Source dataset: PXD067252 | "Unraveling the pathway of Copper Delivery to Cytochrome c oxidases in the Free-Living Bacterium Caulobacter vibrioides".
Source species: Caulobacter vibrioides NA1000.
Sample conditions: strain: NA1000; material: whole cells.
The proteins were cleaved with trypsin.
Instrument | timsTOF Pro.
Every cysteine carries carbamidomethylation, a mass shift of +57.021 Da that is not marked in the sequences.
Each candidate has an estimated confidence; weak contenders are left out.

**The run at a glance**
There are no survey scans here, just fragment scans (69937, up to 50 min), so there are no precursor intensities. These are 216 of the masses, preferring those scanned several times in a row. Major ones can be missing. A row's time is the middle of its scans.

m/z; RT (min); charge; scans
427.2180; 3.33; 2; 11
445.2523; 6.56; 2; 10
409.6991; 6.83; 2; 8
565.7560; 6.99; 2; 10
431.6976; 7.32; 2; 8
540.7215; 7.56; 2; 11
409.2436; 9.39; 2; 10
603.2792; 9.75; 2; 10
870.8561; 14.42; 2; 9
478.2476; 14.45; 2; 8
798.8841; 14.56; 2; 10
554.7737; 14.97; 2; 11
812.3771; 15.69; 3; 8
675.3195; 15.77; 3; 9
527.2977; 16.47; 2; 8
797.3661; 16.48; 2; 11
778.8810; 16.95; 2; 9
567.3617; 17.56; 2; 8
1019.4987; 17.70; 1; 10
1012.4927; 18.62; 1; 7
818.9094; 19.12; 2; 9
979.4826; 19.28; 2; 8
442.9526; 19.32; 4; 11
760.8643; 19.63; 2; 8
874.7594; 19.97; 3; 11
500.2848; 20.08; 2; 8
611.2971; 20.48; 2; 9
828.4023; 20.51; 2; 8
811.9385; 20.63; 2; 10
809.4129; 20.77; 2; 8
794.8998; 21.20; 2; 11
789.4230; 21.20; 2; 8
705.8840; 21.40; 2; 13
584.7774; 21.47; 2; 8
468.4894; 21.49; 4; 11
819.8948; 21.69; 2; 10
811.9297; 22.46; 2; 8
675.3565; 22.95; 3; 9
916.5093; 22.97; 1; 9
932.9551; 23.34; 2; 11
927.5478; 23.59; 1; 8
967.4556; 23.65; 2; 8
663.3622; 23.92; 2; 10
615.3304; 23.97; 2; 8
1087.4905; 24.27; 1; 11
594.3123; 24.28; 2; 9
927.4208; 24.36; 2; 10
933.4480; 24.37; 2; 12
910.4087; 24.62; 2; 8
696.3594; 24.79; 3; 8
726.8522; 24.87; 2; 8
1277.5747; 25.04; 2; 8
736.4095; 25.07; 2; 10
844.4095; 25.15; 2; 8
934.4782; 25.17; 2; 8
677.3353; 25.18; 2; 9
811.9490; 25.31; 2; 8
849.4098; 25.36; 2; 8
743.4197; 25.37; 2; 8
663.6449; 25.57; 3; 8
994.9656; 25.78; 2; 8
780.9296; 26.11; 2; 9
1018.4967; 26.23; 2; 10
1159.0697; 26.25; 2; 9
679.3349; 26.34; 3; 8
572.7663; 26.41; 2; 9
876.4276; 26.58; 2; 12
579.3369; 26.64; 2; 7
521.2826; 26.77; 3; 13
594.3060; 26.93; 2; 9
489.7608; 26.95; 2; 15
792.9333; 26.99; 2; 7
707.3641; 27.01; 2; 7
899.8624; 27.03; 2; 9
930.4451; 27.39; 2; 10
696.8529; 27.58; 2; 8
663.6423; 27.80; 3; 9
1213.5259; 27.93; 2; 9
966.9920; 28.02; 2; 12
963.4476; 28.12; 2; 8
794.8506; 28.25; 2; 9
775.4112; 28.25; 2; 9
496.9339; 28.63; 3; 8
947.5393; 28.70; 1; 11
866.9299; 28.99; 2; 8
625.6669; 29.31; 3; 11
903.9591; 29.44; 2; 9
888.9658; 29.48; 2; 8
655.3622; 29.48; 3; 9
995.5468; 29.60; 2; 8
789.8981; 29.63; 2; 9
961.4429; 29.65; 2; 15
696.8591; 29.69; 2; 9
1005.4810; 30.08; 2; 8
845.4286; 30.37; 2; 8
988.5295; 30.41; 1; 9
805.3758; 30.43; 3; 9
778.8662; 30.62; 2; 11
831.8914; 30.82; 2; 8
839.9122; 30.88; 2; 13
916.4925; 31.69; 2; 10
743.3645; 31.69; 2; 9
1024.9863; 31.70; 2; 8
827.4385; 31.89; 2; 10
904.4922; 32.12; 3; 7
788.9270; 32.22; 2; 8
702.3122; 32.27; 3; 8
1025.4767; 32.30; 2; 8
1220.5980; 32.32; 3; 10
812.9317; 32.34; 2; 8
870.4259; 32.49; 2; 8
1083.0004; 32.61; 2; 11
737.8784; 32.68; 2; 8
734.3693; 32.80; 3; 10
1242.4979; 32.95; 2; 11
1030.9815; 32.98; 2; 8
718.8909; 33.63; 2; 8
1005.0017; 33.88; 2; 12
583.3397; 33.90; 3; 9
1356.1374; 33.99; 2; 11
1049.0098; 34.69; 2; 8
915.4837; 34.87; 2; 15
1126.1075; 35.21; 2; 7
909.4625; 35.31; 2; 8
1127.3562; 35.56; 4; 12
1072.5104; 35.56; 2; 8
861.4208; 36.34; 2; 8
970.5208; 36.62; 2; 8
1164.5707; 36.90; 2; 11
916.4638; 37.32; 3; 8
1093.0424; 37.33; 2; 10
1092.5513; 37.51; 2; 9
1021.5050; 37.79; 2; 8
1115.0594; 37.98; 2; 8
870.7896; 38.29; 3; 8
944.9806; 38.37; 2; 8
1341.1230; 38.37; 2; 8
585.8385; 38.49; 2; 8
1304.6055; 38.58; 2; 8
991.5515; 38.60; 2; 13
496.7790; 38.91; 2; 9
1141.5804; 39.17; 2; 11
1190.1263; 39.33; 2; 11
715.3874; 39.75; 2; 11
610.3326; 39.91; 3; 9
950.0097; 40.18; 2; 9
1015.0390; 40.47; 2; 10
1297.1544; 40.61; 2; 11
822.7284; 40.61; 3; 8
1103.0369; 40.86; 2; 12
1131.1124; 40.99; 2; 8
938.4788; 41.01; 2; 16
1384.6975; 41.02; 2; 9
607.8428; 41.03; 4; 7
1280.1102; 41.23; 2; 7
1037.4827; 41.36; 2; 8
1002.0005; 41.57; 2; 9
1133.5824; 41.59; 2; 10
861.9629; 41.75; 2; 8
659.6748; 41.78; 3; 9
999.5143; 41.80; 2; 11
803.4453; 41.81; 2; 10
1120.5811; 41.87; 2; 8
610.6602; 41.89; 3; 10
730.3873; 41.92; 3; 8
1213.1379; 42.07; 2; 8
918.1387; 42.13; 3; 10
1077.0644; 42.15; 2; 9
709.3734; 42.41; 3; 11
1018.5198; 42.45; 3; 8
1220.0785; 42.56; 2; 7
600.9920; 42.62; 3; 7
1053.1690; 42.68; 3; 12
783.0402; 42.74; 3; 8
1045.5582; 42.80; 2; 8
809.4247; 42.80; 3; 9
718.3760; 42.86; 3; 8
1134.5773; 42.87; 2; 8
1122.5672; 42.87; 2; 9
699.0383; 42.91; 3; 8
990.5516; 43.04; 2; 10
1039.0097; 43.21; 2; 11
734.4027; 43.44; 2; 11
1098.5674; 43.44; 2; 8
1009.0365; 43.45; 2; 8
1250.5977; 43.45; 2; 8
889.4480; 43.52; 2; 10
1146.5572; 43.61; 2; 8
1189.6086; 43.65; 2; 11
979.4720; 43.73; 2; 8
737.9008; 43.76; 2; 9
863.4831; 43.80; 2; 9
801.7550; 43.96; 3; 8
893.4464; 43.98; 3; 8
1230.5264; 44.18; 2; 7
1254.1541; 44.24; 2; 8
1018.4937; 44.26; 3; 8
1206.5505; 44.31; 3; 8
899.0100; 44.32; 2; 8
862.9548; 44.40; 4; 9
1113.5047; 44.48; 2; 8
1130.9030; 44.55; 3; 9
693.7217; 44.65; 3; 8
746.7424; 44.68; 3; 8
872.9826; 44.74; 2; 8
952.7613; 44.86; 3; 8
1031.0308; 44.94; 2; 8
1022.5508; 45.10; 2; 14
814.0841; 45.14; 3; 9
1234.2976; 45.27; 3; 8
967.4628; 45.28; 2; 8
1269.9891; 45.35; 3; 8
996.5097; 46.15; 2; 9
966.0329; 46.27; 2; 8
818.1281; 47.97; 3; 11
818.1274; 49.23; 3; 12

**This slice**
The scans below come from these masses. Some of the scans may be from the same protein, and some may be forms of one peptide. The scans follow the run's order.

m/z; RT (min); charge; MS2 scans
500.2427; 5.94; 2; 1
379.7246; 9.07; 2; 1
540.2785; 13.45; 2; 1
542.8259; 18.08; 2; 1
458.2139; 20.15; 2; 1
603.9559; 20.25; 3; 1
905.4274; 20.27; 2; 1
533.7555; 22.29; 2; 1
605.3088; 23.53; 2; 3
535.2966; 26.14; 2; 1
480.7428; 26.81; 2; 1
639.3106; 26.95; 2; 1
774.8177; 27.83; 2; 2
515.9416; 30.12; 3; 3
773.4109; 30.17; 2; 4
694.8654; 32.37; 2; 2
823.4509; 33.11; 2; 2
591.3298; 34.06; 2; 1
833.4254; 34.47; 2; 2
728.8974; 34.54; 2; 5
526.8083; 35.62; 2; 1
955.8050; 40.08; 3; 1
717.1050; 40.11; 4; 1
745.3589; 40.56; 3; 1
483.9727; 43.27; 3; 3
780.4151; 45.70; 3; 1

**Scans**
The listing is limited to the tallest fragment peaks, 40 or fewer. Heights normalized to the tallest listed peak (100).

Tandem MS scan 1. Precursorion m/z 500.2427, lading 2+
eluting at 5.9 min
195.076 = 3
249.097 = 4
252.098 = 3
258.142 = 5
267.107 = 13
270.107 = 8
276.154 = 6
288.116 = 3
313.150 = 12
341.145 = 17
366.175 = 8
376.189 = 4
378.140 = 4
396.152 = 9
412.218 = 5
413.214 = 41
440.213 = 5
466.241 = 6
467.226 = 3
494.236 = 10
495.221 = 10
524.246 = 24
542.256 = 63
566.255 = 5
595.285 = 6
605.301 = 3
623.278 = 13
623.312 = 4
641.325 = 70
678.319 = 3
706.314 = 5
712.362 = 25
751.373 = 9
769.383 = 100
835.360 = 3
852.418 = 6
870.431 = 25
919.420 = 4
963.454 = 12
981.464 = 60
Candidate peptides:
  ETGAVEHEK, 0.99
Protein: PepSY-associated transmembrane protein (CCNA_03155, A0A0H3CCE6)
Fragment matches:
- internal EH-H2O, 249.097
- y2-H2O+, 258.142
- internal EH, 267.107
- b3-H2O+, 270.107
- y2+, 276.154
- b3+, 288.116
- b4-H2O+, 341.145
- internal VEH, 366.175
- y7-H2O++, 376.189
- internal EHE-H2O, 378.140
- internal EHE, 396.152
- y3+, 413.214
- b5-H2O+, 440.213
- internal VEHE, 495.221
- y4-H2O+, 524.246
- y4+, 542.256
- y5-H2O+, 623.312
- y5+, 641.325
- b7-H2O+, 706.314
- y6+, 712.362
- y7-H2O+, 751.373
- y7+, 769.383
- b8-H2O+, 835.360
- y8-H2O+, 852.418
- y8+, 870.431

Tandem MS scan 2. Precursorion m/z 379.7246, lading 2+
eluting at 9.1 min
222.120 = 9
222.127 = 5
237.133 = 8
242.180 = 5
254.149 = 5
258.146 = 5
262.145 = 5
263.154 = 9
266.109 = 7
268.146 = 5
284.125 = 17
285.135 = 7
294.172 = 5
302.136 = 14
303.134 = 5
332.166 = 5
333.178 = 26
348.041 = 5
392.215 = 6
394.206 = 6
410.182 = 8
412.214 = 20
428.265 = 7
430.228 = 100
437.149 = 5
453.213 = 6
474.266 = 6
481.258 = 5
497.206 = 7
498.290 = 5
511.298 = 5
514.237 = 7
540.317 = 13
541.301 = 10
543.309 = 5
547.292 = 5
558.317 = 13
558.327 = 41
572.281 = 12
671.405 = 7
Candidate peptides:
  SLKPGEK, 0.98
Protein: Probable flagellum biosynthesis repressor protein FlbT (flbT, B8H5S2)
Fragment matches:
- y2-H2O+, 258.146
- internal PGE, 284.125
- y3+, 333.178
- y4-H2O+, 412.214
- y4+, 430.228
- y5-H2O+, 540.317
- y5-NH3+, 541.301
- y5+, 558.327
- y6+, 671.405

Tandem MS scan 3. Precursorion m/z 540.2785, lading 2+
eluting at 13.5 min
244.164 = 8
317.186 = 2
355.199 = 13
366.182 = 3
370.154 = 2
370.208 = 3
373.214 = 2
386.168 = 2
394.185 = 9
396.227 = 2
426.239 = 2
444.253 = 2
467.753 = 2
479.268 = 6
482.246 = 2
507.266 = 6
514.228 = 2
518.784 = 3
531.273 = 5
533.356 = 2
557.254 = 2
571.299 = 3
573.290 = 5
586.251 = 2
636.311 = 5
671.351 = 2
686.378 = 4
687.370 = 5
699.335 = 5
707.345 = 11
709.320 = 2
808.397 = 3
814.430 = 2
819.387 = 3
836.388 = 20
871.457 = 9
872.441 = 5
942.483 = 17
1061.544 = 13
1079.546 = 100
Candidate peptides:
  HAGQIEAEPK, 0.99
Protein: PepSY-associated transmembrane protein (CCNA_03155, A0A0H3CCE6)
Fragment matches:
- y2+, 244.164
- y3-H2O+, 355.199
- internal AGQI, 370.208
- y3+, 373.214
- b4+, 394.185
- y4-H2O+, 426.239
- y4+, 444.253
- b5+, 507.266
- parent-H2O++, 531.273
- y5+, 573.290
- b6+, 636.311
- y6+, 686.378
- b7+, 707.345
- a8+, 808.397
- y7+, 814.430
- b8+, 836.388
- y8+, 871.457
- y9+, 942.483
- parent+, 1079.546

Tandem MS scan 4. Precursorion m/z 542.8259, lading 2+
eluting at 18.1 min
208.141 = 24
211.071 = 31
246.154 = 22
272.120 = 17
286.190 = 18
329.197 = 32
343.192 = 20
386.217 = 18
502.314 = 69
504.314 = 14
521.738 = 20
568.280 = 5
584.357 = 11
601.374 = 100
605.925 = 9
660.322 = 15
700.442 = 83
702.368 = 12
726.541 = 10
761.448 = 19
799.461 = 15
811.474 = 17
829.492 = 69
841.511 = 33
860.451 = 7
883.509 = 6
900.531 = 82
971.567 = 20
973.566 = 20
Candidate peptides:
  IAAEVVAQKR, 0.99
Protein: 1-deoxy-D-xylulose 5-phosphate reductoisomerase (dxr, B8GWR7)
Fragment matches:
- y2-NH3+, 286.190
- y4+, 502.314
- y5-NH3+, 584.357
- y5+, 601.374
- y6+, 700.442
- y7-H2O+, 811.474
- y7+, 829.492
- y8-NH3+, 883.509
- y8+, 900.531
- y9+, 971.567

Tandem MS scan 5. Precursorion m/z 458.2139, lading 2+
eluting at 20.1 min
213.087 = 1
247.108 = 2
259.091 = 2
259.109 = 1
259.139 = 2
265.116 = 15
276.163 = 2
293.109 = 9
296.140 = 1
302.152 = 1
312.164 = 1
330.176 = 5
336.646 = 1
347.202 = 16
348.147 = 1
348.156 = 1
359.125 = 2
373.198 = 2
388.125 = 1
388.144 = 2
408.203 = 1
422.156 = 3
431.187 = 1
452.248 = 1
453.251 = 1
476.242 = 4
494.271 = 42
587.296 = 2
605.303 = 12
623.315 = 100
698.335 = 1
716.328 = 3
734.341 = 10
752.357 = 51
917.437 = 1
Candidate peptides:
  YEEFATR, 0.99
Protein: Probable flagellum biosynthesis repressor protein FlbT (flbT, B8H5S2)
Fragment matches:
- internal EE, 259.091
- y2-NH3+, 259.139
- a2+, 265.116
- y2+, 276.163
- b2+, 293.109
- y5++, 312.164
- y3-NH3+, 330.176
- y3+, 347.202
- internal EFA, 348.156
- b3+, 422.156
- y4+, 494.271
- y5-H2O+, 605.303
- y5+, 623.315
- y6-H2O+, 734.341
- y6+, 752.357

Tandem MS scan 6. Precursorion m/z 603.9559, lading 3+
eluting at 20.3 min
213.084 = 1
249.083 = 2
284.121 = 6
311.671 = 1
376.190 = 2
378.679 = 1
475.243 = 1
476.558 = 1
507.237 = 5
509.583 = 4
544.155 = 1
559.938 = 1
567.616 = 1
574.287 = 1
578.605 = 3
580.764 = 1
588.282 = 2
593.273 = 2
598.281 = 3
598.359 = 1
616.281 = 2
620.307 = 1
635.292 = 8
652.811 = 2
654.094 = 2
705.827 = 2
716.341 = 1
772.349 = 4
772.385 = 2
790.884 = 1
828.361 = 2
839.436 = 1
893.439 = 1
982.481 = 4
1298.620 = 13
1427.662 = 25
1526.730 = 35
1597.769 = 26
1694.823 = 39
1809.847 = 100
Candidate peptides:
  DPAVECRPIHQMSGGR, 0.99
Protein: Acyl-CoA dehydrogenase (CCNA_02563, A0A0H3C9E8)
Fragment matches:
- b2+, 213.084
- b3+, 284.121
- y4+, 376.190
- y5+, 507.237
- y13+++, 509.583
- b10++, 588.282
- parent-NH3+++, 598.281
- y6+, 635.292
- y12-NH3++, 705.827
- y7+, 772.349
- y14-NH3++, 790.884
- b7+, 828.361
- y9+, 982.481
- y11+, 1298.620
- y12+, 1427.662
- y13+, 1526.730
- y14+, 1597.769
- y15+, 1694.823
- parent+, 1809.847

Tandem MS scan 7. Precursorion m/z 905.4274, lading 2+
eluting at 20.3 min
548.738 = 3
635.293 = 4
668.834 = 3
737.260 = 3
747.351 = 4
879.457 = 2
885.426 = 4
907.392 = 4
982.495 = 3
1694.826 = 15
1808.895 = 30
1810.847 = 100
Same neutral mass as scan 6, at another charge and at about the same time. Shared peaks include scan 6's y6+, y9+ and y15+.
Candidate peptides:
  DPAVECRPIHQMSGGR, 0.90
Protein: Acyl-CoA dehydrogenase (CCNA_02563, A0A0H3C9E8)
Fragment matches:
- y6+, 635.293
- y8+, 885.426
- b8-H2O+, 907.392
- y9+, 982.495
- y15+, 1694.826

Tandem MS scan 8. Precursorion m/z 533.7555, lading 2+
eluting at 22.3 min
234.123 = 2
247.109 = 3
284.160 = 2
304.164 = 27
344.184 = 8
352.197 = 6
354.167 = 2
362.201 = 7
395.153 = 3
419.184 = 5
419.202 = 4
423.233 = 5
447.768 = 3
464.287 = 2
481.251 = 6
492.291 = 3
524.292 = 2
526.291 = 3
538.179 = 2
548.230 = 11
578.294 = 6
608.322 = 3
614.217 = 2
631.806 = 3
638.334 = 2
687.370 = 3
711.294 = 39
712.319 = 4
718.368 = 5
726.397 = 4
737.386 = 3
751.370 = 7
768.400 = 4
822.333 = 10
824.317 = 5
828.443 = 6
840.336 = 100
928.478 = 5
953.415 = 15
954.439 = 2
Candidate peptides:
  LIEYEDER, 0.99
Protein: Probable flagellum biosynthesis repressor protein FlbT (flbT, B8H5S2)
Fragment matches:
- y2+, 304.164
- y3+, 419.184
- y4+, 548.230
- y5+, 711.294
- y6-H2O+, 822.333
- y6+, 840.336
- y7+, 953.415

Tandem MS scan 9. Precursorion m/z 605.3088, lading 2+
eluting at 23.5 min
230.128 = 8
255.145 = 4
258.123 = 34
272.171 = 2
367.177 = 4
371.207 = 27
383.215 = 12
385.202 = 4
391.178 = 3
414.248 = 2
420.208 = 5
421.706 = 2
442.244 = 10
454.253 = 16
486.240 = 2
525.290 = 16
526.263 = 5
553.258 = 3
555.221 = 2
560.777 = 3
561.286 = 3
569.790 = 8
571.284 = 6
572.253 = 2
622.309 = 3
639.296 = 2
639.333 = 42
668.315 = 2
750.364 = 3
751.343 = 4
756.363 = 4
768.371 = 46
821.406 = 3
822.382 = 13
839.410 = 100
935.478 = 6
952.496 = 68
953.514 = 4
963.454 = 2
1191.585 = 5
Candidate peptides:
  AWLAENAAAHR, 0.99
Protein: Acyl-CoA dehydrogenase (CCNA_02563, A0A0H3C9E8)
Fragment matches:
- a2+, 230.128
- b2+, 258.123
- b3+, 371.207
- y3+, 383.215
- a4+, 414.248
- y8++, 420.208
- b4+, 442.244
- y4+, 454.253
- y5+, 525.290
- y10-H2O++, 560.777
- y10++, 569.790
- b5+, 571.284
- y6-NH3+, 622.309
- y6+, 639.333
- y7-H2O+, 750.364
- y7-NH3+, 751.343
- b7+, 756.363
- y7+, 768.371
- y8-H2O+, 821.406
- y8-NH3+, 822.382
- y8+, 839.410
- y9-NH3+, 935.478
- y9+, 952.496

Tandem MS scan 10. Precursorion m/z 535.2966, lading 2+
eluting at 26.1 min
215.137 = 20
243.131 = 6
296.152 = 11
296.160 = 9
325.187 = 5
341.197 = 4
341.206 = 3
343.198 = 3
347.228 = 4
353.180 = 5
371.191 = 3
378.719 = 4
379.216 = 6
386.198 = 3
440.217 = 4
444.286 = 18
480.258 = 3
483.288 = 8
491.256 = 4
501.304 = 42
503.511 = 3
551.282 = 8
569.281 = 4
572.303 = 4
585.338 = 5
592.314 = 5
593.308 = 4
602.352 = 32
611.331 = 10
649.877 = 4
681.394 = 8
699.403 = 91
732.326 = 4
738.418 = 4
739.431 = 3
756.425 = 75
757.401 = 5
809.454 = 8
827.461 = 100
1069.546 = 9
Candidate peptides:
  ELAGPTGPSLK, 0.99
Protein: Acyl-CoA dehydrogenase (CCNA_02563, A0A0H3C9E8)
Fragment matches:
- a2+, 215.137
- b2+, 243.131
- b3-H2O+, 296.160
- y7-H2O++, 341.197
- a4+, 343.198
- y3+, 347.228
- b4-H2O+, 353.180
- b4+, 371.191
- y8++, 378.719
- internal PTGPS, 440.217
- y4+, 444.286
- y5-H2O+, 483.288
- y5+, 501.304
- b6-H2O+, 551.282
- y6+, 602.352
- y7-H2O+, 681.394
- y7+, 699.403
- y8-H2O+, 738.418
- y8+, 756.425
- y9-H2O+, 809.454
- y9+, 827.461

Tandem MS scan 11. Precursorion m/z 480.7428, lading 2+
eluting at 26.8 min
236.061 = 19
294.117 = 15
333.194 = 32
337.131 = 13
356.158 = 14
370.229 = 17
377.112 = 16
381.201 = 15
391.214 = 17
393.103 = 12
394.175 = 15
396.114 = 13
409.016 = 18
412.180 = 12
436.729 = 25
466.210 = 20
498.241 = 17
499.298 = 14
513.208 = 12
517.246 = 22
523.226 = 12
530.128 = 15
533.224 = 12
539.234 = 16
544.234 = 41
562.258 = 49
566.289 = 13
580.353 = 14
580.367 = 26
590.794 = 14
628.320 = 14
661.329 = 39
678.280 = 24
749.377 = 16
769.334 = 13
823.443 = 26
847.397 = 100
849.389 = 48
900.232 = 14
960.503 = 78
Candidate peptides:
  LGEVGDGWK, 0.99
Protein: Acyl-CoA dehydrogenase (CCNA_02563, A0A0H3C9E8)
Fragment matches:
- y2+, 333.194
- y5+, 562.258
- y6+, 661.329
- y8+, 847.397

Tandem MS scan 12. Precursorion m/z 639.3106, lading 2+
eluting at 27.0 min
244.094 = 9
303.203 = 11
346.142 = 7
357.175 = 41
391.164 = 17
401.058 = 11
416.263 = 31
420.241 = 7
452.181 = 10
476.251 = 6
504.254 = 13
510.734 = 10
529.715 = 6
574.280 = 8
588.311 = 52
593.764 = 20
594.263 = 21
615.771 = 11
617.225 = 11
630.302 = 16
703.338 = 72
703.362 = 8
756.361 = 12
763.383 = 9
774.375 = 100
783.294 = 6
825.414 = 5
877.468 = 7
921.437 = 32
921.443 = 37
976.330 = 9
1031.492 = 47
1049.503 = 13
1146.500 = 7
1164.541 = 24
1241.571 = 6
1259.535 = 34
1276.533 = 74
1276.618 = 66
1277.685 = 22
Candidate peptides:
  IDQFADGDLQR, 0.99
Protein: 2,5-diketo-D-gluconic acid reductase (CCNA_03541, A0A0H3CDD0)
Fragment matches:
- internal DQ, 244.094
- b3+, 357.175
- internal DQF, 391.164
- y3+, 416.263
- y5+, 588.311
- parent-H2O++, 630.302
- y6+, 703.338
- y7-H2O+, 756.361
- y7+, 774.375
- y8+, 921.443
- y9-H2O+, 1031.492
- y9+, 1049.503

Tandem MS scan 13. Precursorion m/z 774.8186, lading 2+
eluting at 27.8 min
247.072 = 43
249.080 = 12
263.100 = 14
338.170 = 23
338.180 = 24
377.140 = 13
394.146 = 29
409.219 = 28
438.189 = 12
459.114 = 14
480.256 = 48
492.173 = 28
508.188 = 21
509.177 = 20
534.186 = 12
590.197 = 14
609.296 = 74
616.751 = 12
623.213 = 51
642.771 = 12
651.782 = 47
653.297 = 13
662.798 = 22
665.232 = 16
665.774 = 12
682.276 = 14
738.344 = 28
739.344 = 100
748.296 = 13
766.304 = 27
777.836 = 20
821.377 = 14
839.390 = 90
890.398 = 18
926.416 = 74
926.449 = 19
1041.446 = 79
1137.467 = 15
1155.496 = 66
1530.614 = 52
Candidate peptides:
  MDFNDSTEEAAYR, 0.99
Protein: Acyl-CoA dehydrogenase (CCNA_02563, A0A0H3C9E8)
Fragment matches:
- b2+, 247.072
- internal DF, 263.100
- y2+, 338.180
- b3+, 394.146
- y3+, 409.219
- y4+, 480.256
- internal DFND, 492.173
- b4+, 508.188
- y5+, 609.296
- b5+, 623.213
- y11-H2O++, 642.771
- y11++, 651.782
- y6+, 738.344
- parent-NH3++, 766.304
- y7-H2O+, 821.377
- y7+, 839.390
- y8+, 926.416
- y9+, 1041.446
- y10-H2O+, 1137.467
- y10+, 1155.496

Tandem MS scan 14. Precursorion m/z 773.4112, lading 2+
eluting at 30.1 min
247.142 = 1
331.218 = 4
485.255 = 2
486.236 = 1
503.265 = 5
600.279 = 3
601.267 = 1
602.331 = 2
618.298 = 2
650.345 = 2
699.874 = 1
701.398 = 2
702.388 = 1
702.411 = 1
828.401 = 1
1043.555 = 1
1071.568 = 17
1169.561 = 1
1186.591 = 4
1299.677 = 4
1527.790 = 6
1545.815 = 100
Candidate peptides:
  FVLNGAVVQN[Deamidated]GDRR, 0.99
Protein: Probable flagellum biosynthesis repressor protein FlbT (flbT, B8H5S2)
Fragment matches:
- b2+, 247.142
- y2+, 331.218
- y4-H2O+, 485.255
- y4-NH3+, 486.236
- y4+, 503.265
- y5-H2O+, 600.279
- y5-NH3+, 601.267
- b6+, 602.331
- y5+, 618.298
- y12++, 650.345
- y13++, 699.874
- b7+, 701.398
- y7-NH3+, 828.401
- b10+, 1043.555
- y11-NH3+, 1169.561
- y11+, 1186.591
- y12+, 1299.677
- parent+, 1545.815

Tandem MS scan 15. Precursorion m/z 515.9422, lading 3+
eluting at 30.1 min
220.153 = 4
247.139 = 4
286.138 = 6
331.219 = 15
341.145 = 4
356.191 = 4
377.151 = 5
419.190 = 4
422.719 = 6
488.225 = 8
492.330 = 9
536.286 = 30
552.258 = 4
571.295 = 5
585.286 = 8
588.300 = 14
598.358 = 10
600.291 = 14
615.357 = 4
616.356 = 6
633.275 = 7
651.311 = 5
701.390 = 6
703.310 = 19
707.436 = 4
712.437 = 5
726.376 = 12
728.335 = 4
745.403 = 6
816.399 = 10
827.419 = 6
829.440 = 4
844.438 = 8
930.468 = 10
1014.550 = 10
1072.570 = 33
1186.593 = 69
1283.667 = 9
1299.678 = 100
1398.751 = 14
The same neutral mass as scan 14, in a different charge state and at about the same time. A modification may sit on another residue here, which would move the fragments between the two sites. Shared peaks include that scan's y2+, y11+ and y12+.
Candidate peptides:
  FVLN[Deamidated]GAVVQNGDRR, 0.98
Protein: Probable flagellum biosynthesis repressor protein FlbT (flbT, B8H5S2)
Fragment matches:
- internal LN[Deamidated]G, 286.138
- y2+, 331.219
- y7++, 422.719
- y10++, 536.286
- y11-NH3++, 585.286
- y5-NH3+, 600.291
- y6-NH3+, 728.335
- y7-NH3+, 827.419
- y7+, 844.438
- y9+, 1014.550
- y11+, 1186.593
- y12+, 1299.678
- y13+, 1398.751

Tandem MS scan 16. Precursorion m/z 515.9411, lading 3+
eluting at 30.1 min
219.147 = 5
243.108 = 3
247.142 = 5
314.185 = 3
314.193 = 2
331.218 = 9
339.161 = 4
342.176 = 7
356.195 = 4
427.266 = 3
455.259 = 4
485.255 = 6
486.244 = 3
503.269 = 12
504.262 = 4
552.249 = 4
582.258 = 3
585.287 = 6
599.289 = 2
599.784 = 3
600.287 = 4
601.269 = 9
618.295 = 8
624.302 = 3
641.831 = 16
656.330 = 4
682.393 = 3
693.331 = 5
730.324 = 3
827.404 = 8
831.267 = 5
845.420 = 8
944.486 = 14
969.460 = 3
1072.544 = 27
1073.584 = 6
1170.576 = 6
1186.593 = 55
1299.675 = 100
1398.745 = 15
Same precursor as scan 15 and at about the same time. A modification may sit on another residue here, which would move the fragments between the two sites. Recurring here: that scan's y2+, y11+, y12+ and y13+.
Candidate peptides:
  FVLNGAVVQN[Deamidated]GDRR, 0.99
Protein: Probable flagellum biosynthesis repressor protein FlbT (flbT, B8H5S2)
Fragment matches:
- a2+, 219.147
- internal NGA, 243.108
- b2+, 247.142
- y2-NH3+, 314.193
- y2+, 331.218
- internal NGAV, 342.176
- internal LNGA, 356.195
- y4-H2O+, 485.255
- y4-NH3+, 486.244
- y4+, 503.269
- y11-NH3++, 585.287
- y5-H2O+, 600.287
- y5-NH3+, 601.269
- y5+, 618.295
- y12-NH3++, 641.831
- y7-H2O+, 827.404
- y7+, 845.420
- y8+, 944.486
- y10+, 1072.544
- y11+, 1186.593
- y12+, 1299.675
- y13+, 1398.745

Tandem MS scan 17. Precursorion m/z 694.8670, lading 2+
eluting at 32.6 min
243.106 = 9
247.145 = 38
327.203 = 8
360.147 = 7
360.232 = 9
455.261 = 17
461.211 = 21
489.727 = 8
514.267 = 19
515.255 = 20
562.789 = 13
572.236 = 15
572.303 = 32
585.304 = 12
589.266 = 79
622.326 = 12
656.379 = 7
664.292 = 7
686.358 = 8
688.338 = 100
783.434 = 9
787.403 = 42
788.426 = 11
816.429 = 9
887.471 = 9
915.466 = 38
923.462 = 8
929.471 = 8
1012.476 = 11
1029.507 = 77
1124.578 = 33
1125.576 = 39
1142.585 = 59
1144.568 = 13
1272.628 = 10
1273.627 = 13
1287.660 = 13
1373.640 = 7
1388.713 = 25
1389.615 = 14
Relative to scan 16, the neutral mass is about 157.08 Da lighter. Recurring here: scan 16's b2+. Moved by the same mass: that scan's y5+ to 461.211 (y4+ here), y7+ to 688.338 (y6+ here), y8+ to 787.403 (y7+ here), y10+ to 915.466 (y9+ here), y11+ to 1029.507 (y10+ here).
Candidate peptides:
  FVLNGAVVQNGDR, 0.99
Protein: Probable flagellum biosynthesis repressor protein FlbT (flbT, B8H5S2)
Fragment matches:
- b2+, 247.145
- internal VLN, 327.203
- b3+, 360.232
- y4+, 461.211
- b5-NH3+, 514.267
- y10++, 515.255
- y11-H2O++, 562.789
- y5-NH3+, 572.236
- b6-NH3+, 585.304
- y5+, 589.266
- parent-NH3++, 686.358
- y6+, 688.338
- b8-NH3+, 783.434
- y7+, 787.403
- y9+, 915.466
- y10-NH3+, 1012.476
- y10+, 1029.507
- y11-H2O+, 1124.578
- y11-NH3+, 1125.576
- y11+, 1142.585

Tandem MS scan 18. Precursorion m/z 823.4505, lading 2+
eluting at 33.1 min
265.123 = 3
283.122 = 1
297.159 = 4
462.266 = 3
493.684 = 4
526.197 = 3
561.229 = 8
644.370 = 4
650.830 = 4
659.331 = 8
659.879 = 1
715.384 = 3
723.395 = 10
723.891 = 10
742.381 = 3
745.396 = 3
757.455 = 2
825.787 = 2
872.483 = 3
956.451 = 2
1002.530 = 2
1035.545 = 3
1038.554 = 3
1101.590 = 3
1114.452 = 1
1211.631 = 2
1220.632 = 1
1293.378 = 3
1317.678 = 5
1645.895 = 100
Candidate peptides: not identified

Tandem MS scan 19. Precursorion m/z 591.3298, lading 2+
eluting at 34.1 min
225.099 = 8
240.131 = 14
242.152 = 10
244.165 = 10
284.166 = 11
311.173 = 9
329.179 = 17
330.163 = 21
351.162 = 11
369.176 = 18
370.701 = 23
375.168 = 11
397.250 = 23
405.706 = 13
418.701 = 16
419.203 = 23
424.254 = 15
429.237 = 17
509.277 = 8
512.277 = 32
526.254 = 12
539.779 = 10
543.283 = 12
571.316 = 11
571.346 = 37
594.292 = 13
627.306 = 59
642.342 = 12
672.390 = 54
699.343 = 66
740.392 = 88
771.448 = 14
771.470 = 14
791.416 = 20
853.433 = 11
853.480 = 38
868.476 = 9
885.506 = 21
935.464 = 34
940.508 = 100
Candidate peptides:
  GAISLLN[Deamidated]DLHK, 0.99
Protein: PepSY-associated transmembrane protein (CCNA_03155, A0A0H3CCE6)
Fragment matches:
- b3+, 242.152
- b4-H2O+, 311.173
- b4+, 329.179
- y6++, 370.701
- y3+, 397.250
- b5-H2O+, 424.254
- b10-H2O++, 509.277
- y4+, 512.277
- y5+, 627.306
- y6+, 740.392
- y7+, 853.480
- y8+, 940.508

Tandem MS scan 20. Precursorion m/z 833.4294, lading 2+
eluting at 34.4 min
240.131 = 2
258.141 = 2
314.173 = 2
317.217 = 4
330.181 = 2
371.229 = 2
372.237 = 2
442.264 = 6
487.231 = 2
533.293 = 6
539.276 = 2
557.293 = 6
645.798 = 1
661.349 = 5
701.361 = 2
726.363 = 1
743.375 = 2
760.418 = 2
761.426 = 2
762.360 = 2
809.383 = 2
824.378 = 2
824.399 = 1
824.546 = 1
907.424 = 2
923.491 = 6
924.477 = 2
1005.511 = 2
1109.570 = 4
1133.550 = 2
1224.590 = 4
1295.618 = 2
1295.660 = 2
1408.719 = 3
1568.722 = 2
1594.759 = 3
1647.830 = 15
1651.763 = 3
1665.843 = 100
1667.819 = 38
Candidate peptides:
  EKLADWYVQSEGLK, 0.99
Protein: Acyl-CoA dehydrogenase (CCNA_02563, A0A0H3C9E8)
Fragment matches:
- b2-H2O+, 240.131
- b2+, 258.141
- y3+, 317.217
- b3+, 371.229
- b4+, 442.264
- y5+, 533.293
- b5-H2O+, 539.276
- b5+, 557.293
- y6+, 661.349
- b6+, 743.375
- y7+, 760.418
- y8+, 923.491
- b8+, 1005.511
- y9+, 1109.570
- b9+, 1133.550
- y10+, 1224.590
- y11+, 1295.618
- y12+, 1408.719
- parent+, 1665.843

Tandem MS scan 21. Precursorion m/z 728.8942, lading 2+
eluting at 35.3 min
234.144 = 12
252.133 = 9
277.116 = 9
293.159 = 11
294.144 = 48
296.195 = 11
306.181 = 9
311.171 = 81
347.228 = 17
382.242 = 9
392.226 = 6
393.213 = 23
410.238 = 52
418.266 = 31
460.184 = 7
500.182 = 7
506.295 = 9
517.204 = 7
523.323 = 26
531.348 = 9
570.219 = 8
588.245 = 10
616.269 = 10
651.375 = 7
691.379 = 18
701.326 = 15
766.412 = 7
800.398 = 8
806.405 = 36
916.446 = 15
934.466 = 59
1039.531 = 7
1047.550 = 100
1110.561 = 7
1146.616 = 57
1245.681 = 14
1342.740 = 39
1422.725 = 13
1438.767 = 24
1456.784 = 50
Candidate peptides:
  NPVVLQDCIAISK, 0.99
Protein: Probable flagellum biosynthesis repressor protein FlbT (flbT, B8H5S2)
Fragment matches:
- y2+, 234.144
- b3-H2O+, 293.159
- b3-NH3+, 294.144
- internal PVV, 296.195
- b3+, 311.171
- y3+, 347.228
- a4+, 382.242
- b4-H2O+, 392.226
- b4-NH3+, 393.213
- b4+, 410.238
- y4+, 418.266
- internal DCIA, 460.184
- b5-NH3+, 506.295
- internal LQDC, 517.204
- b5+, 523.323
- y5+, 531.348
- b6+, 651.375
- y6+, 691.379
- b7+, 766.412
- y7+, 806.405
- y8-H2O+, 916.446
- y8+, 934.466
- b9+, 1039.531
- y9+, 1047.550
- b10+, 1110.561
- y10+, 1146.616
- y11+, 1245.681
- y12+, 1342.740
- parent+, 1456.784

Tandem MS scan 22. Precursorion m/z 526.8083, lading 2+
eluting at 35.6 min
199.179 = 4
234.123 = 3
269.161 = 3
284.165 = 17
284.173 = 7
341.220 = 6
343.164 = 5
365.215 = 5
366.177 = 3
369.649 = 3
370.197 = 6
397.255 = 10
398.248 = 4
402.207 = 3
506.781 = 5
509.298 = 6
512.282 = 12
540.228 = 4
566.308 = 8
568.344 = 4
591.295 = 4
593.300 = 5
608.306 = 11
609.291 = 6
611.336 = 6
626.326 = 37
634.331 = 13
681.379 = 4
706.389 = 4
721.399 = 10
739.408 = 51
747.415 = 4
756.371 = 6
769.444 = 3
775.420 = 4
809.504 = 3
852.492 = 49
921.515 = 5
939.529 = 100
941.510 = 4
Candidate peptides:
  ISLLNDLHK, 0.99
Protein: PepSY-associated transmembrane protein (CCNA_03155, A0A0H3CCE6)
Fragment matches:
- y2+, 284.173
- internal LLN, 341.220
- internal DLH, 366.177
- y3+, 397.255
- y4+, 512.282
- y5+, 626.326
- y6-H2O+, 721.399
- y6+, 739.408
- b7+, 769.444
- y7+, 852.492
- y8-H2O+, 921.515
- y8+, 939.529

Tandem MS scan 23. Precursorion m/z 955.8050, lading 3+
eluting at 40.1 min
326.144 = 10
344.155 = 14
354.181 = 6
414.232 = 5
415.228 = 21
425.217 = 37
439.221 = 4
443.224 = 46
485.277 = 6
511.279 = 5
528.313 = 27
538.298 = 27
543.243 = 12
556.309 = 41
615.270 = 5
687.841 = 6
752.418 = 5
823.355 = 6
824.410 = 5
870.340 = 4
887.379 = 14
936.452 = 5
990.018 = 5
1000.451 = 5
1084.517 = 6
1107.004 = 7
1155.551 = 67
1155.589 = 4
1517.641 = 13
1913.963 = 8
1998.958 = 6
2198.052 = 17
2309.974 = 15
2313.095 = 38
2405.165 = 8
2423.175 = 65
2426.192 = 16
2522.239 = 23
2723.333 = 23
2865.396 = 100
Candidate peptides:
  AAGGSVIPVDSEHSAIFQVLQSECAHR, 0.90
Protein: 1-deoxy-D-xylulose 5-phosphate reductoisomerase (dxr, B8GWR7)
Fragment matches:
- b5-H2O+, 326.144
- b5+, 344.155
- a6+, 415.228
- b6-H2O+, 425.217
- b6+, 443.224
- a7+, 528.313
- b7-H2O+, 538.298
- y4+, 543.243
- b7+, 556.309
- y11++, 687.841
- b9+, 752.418
- y7-NH3+, 870.340
- y7+, 887.379
- b20++, 990.018
- y8+, 1000.451
- y19++, 1107.004
- y20++, 1155.551
- y17+, 1998.958
- y21-H2O+, 2405.165
- y21+, 2423.175
- y22+, 2522.239
- y25+, 2723.333
- parent+, 2865.396

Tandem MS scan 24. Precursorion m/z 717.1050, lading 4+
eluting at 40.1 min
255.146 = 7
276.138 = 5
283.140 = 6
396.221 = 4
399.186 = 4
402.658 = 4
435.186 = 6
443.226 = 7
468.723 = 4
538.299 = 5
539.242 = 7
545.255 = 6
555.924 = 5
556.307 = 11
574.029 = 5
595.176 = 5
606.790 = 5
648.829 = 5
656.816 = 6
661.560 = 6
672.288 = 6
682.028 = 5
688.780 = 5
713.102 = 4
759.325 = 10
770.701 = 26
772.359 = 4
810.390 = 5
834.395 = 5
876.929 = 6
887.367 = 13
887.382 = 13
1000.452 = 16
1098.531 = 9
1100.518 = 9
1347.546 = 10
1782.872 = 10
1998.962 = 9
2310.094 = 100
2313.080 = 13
The same neutral mass as scan 23, at another charge and at about the same time. The peaks in common include scan 23's b6+, b7+, y7+, y8+ and y17+.
Candidate peptides:
  AAGGSVIPVDSEHSAIFQVLQSECAHR, 0.90
Protein: 1-deoxy-D-xylulose 5-phosphate reductoisomerase (dxr, B8GWR7)
Fragment matches:
- internal PVDS, 399.186
- y7-H2O++, 435.186
- b6+, 443.226
- b7-H2O+, 538.299
- b7+, 556.307
- y5+, 672.288
- y6+, 759.325
- y20+++, 770.701
- y7+, 887.382
- y8+, 1000.452
- y19-NH3++, 1098.531
- y15+, 1782.872
- y17+, 1998.962
- y20+, 2310.094

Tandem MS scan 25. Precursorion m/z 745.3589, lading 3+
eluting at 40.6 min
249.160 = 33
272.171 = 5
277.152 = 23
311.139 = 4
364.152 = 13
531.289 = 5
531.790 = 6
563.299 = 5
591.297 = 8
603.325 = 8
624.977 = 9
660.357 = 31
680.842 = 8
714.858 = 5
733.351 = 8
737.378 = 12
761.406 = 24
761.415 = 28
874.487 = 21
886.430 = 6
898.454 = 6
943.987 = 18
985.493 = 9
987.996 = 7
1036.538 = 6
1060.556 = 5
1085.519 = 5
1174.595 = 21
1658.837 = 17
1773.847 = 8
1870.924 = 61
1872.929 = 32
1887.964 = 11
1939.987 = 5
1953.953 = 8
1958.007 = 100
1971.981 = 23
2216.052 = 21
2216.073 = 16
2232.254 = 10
Candidate peptides:
  FDTPDCSTRPWIDGLNALR, 0.60
  something unlisted, 0.40
Protein: OmdA-family protein (CCNA_01299, A0A0H3C7M3), if the peptide is right
Fragment matches:
- b3+, 364.152
- y14+, 1658.837
- y15+, 1773.847
- y16+, 1870.924
- y17-H2O+, 1953.953
- y17+, 1971.981
Probably co-isolated: YIAGWKPGTAEWITGDVELK (3+, m/z 745.39): b5+ 591.297, y6+ 660.357, y7+ 761.406, y8+ 874.487, b11+ 1174.595, y18+ 1958.007

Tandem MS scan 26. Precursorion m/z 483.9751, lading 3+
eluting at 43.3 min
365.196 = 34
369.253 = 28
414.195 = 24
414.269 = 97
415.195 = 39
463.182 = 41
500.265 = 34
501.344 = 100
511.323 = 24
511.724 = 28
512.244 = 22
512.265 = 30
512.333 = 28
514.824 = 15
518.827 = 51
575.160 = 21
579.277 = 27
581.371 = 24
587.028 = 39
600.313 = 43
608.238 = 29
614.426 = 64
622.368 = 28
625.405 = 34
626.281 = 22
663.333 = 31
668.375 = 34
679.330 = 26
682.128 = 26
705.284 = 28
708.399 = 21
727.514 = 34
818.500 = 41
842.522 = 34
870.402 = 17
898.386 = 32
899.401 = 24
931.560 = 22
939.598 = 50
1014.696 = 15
Candidate peptides:
  KATLPPDLLAVLAK, 0.90
Protein: PepSY-associated transmembrane protein (CCNA_03155, A0A0H3CCE6)
Fragment matches:
- b4+, 414.269
- y5+, 501.344
- b5+, 511.323
- y10++, 518.827
- y6+, 614.426
- y7+, 727.514
- y8+, 842.522
- b9-H2O+, 931.560
- y9+, 939.598

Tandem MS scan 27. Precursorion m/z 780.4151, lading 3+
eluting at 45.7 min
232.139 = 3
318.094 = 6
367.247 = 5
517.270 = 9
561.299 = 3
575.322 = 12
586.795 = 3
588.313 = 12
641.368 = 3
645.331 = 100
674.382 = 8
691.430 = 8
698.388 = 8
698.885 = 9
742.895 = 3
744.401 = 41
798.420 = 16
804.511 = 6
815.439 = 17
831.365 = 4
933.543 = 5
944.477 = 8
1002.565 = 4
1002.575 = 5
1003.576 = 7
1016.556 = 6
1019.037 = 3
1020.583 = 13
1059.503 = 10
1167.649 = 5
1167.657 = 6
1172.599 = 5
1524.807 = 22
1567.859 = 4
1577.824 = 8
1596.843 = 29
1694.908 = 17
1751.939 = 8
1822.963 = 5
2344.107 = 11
Candidate peptides:
  RPLPVQLESFLDEAVGADVAGR, 0.99
Protein: PepSY-associated transmembrane protein (CCNA_03155, A0A0H3CCE6)
Fragment matches:
- y2+, 232.139
- b3+, 367.247
- y5+, 517.270
- b10-H2O++, 575.322
- y12++, 586.795
- y6+, 588.313
- y7+, 645.331
- b6+, 691.430
- b12++, 698.388
- b12++ M+1, 698.885
- y8+, 744.401
- b14++, 798.420
- b7+, 804.511
- y9+, 815.439
- b8+, 933.543
- y10+, 944.477
- b9-H2O+, 1002.575
- b9-NH3+, 1003.576
- b19++, 1019.037
- b9+, 1020.583
- y11+, 1059.503
- b10+, 1167.649
- y12+, 1172.599
- b13+, 1524.807
- b14-H2O+, 1577.824
- b15+, 1694.908
- b16+, 1751.939
- b17+, 1822.963

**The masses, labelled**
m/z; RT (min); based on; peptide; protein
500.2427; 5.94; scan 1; ETGAVEHEK; PepSY-associated transmembrane protein (A0A0H3CCE6)
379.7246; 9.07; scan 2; SLKPGEK; flbT
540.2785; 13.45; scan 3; HAGQIEAEPK; PepSY-associated transmembrane protein (A0A0H3CCE6)
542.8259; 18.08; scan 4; IAAEVVAQKR; dxr
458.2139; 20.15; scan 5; YEEFATR; flbT
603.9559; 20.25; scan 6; DPAVECRPIHQMSGGR; Acyl-CoA dehydrogenase (A0A0H3C9E8)
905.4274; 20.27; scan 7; DPAVECRPIHQMSGGR; Acyl-CoA dehydrogenase (A0A0H3C9E8)
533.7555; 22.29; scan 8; LIEYEDER; flbT
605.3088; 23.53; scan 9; AWLAENAAAHR; Acyl-CoA dehydrogenase (A0A0H3C9E8)
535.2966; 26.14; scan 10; ELAGPTGPSLK; Acyl-CoA dehydrogenase (A0A0H3C9E8)
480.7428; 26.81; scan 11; LGEVGDGWK; Acyl-CoA dehydrogenase (A0A0H3C9E8)
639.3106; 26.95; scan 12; IDQFADGDLQR; 2,5-diketo-D-gluconic acid reductase (A0A0H3CDD0)
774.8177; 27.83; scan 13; MDFNDSTEEAAYR; Acyl-CoA dehydrogenase (A0A0H3C9E8)
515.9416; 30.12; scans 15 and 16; FVLNGAVVQN[Deamidated]GDRR; flbT
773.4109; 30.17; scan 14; FVLNGAVVQN[Deamidated]GDRR; flbT
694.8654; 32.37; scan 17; FVLNGAVVQNGDR; flbT
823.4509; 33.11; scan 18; no label; -
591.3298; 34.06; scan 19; GAISLLN[Deamidated]DLHK; PepSY-associated transmembrane protein (A0A0H3CCE6)
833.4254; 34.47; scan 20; EKLADWYVQSEGLK; Acyl-CoA dehydrogenase (A0A0H3C9E8)
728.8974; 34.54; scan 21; NPVVLQDCIAISK; flbT
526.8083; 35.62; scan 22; ISLLNDLHK; PepSY-associated transmembrane protein (A0A0H3CCE6)
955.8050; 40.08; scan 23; AAGGSVIPVDSEHSAIFQVLQSECAHR; dxr
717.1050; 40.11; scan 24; AAGGSVIPVDSEHSAIFQVLQSECAHR; dxr
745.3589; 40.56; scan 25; FDTPDCSTRPWIDGLNALR (uncertain); OmdA-family protein (A0A0H3C7M3), if the peptide is right
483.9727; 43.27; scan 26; KATLPPDLLAVLAK; PepSY-associated transmembrane protein (A0A0H3CCE6)
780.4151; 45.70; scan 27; RPLPVQLESFLDEAVGADVAGR; PepSY-associated transmembrane protein (A0A0H3CCE6)

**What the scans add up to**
- Scans 1, 3, 19, 22, 26 and 27: 6 peptides of PepSY-associated transmembrane protein (CCNA_03155, A0A0H3CCE6). These scans cover residues 44-53, 58-71, 78-99, 126-134 and 138-148 of its 209 residues.
- Scans 2, 5, 8, 14, 15, 16, 17 and 21: 6 peptides of Probable flagellum biosynthesis repressor protein FlbT (flbT, B8H5S2). These scans cover residues 6-26, 74-80, 90-102 and 119-126 of its 141 residues.
- Scans 4, 23 and 24: 2 peptides of 1-deoxy-D-xylulose 5-phosphate reductoisomerase (dxr, B8GWR7). These scans cover residues 144-170 and 387-396 of its 399 residues.
- Scans 6, 7, 9, 10, 11, 13 and 20: 6 peptides of Acyl-CoA dehydrogenase (CCNA_02563, A0A0H3C9E8). These scans cover residues 1-13, 18-28, 197-212, 230-238, 268-278 and 284-297 of its 407 residues.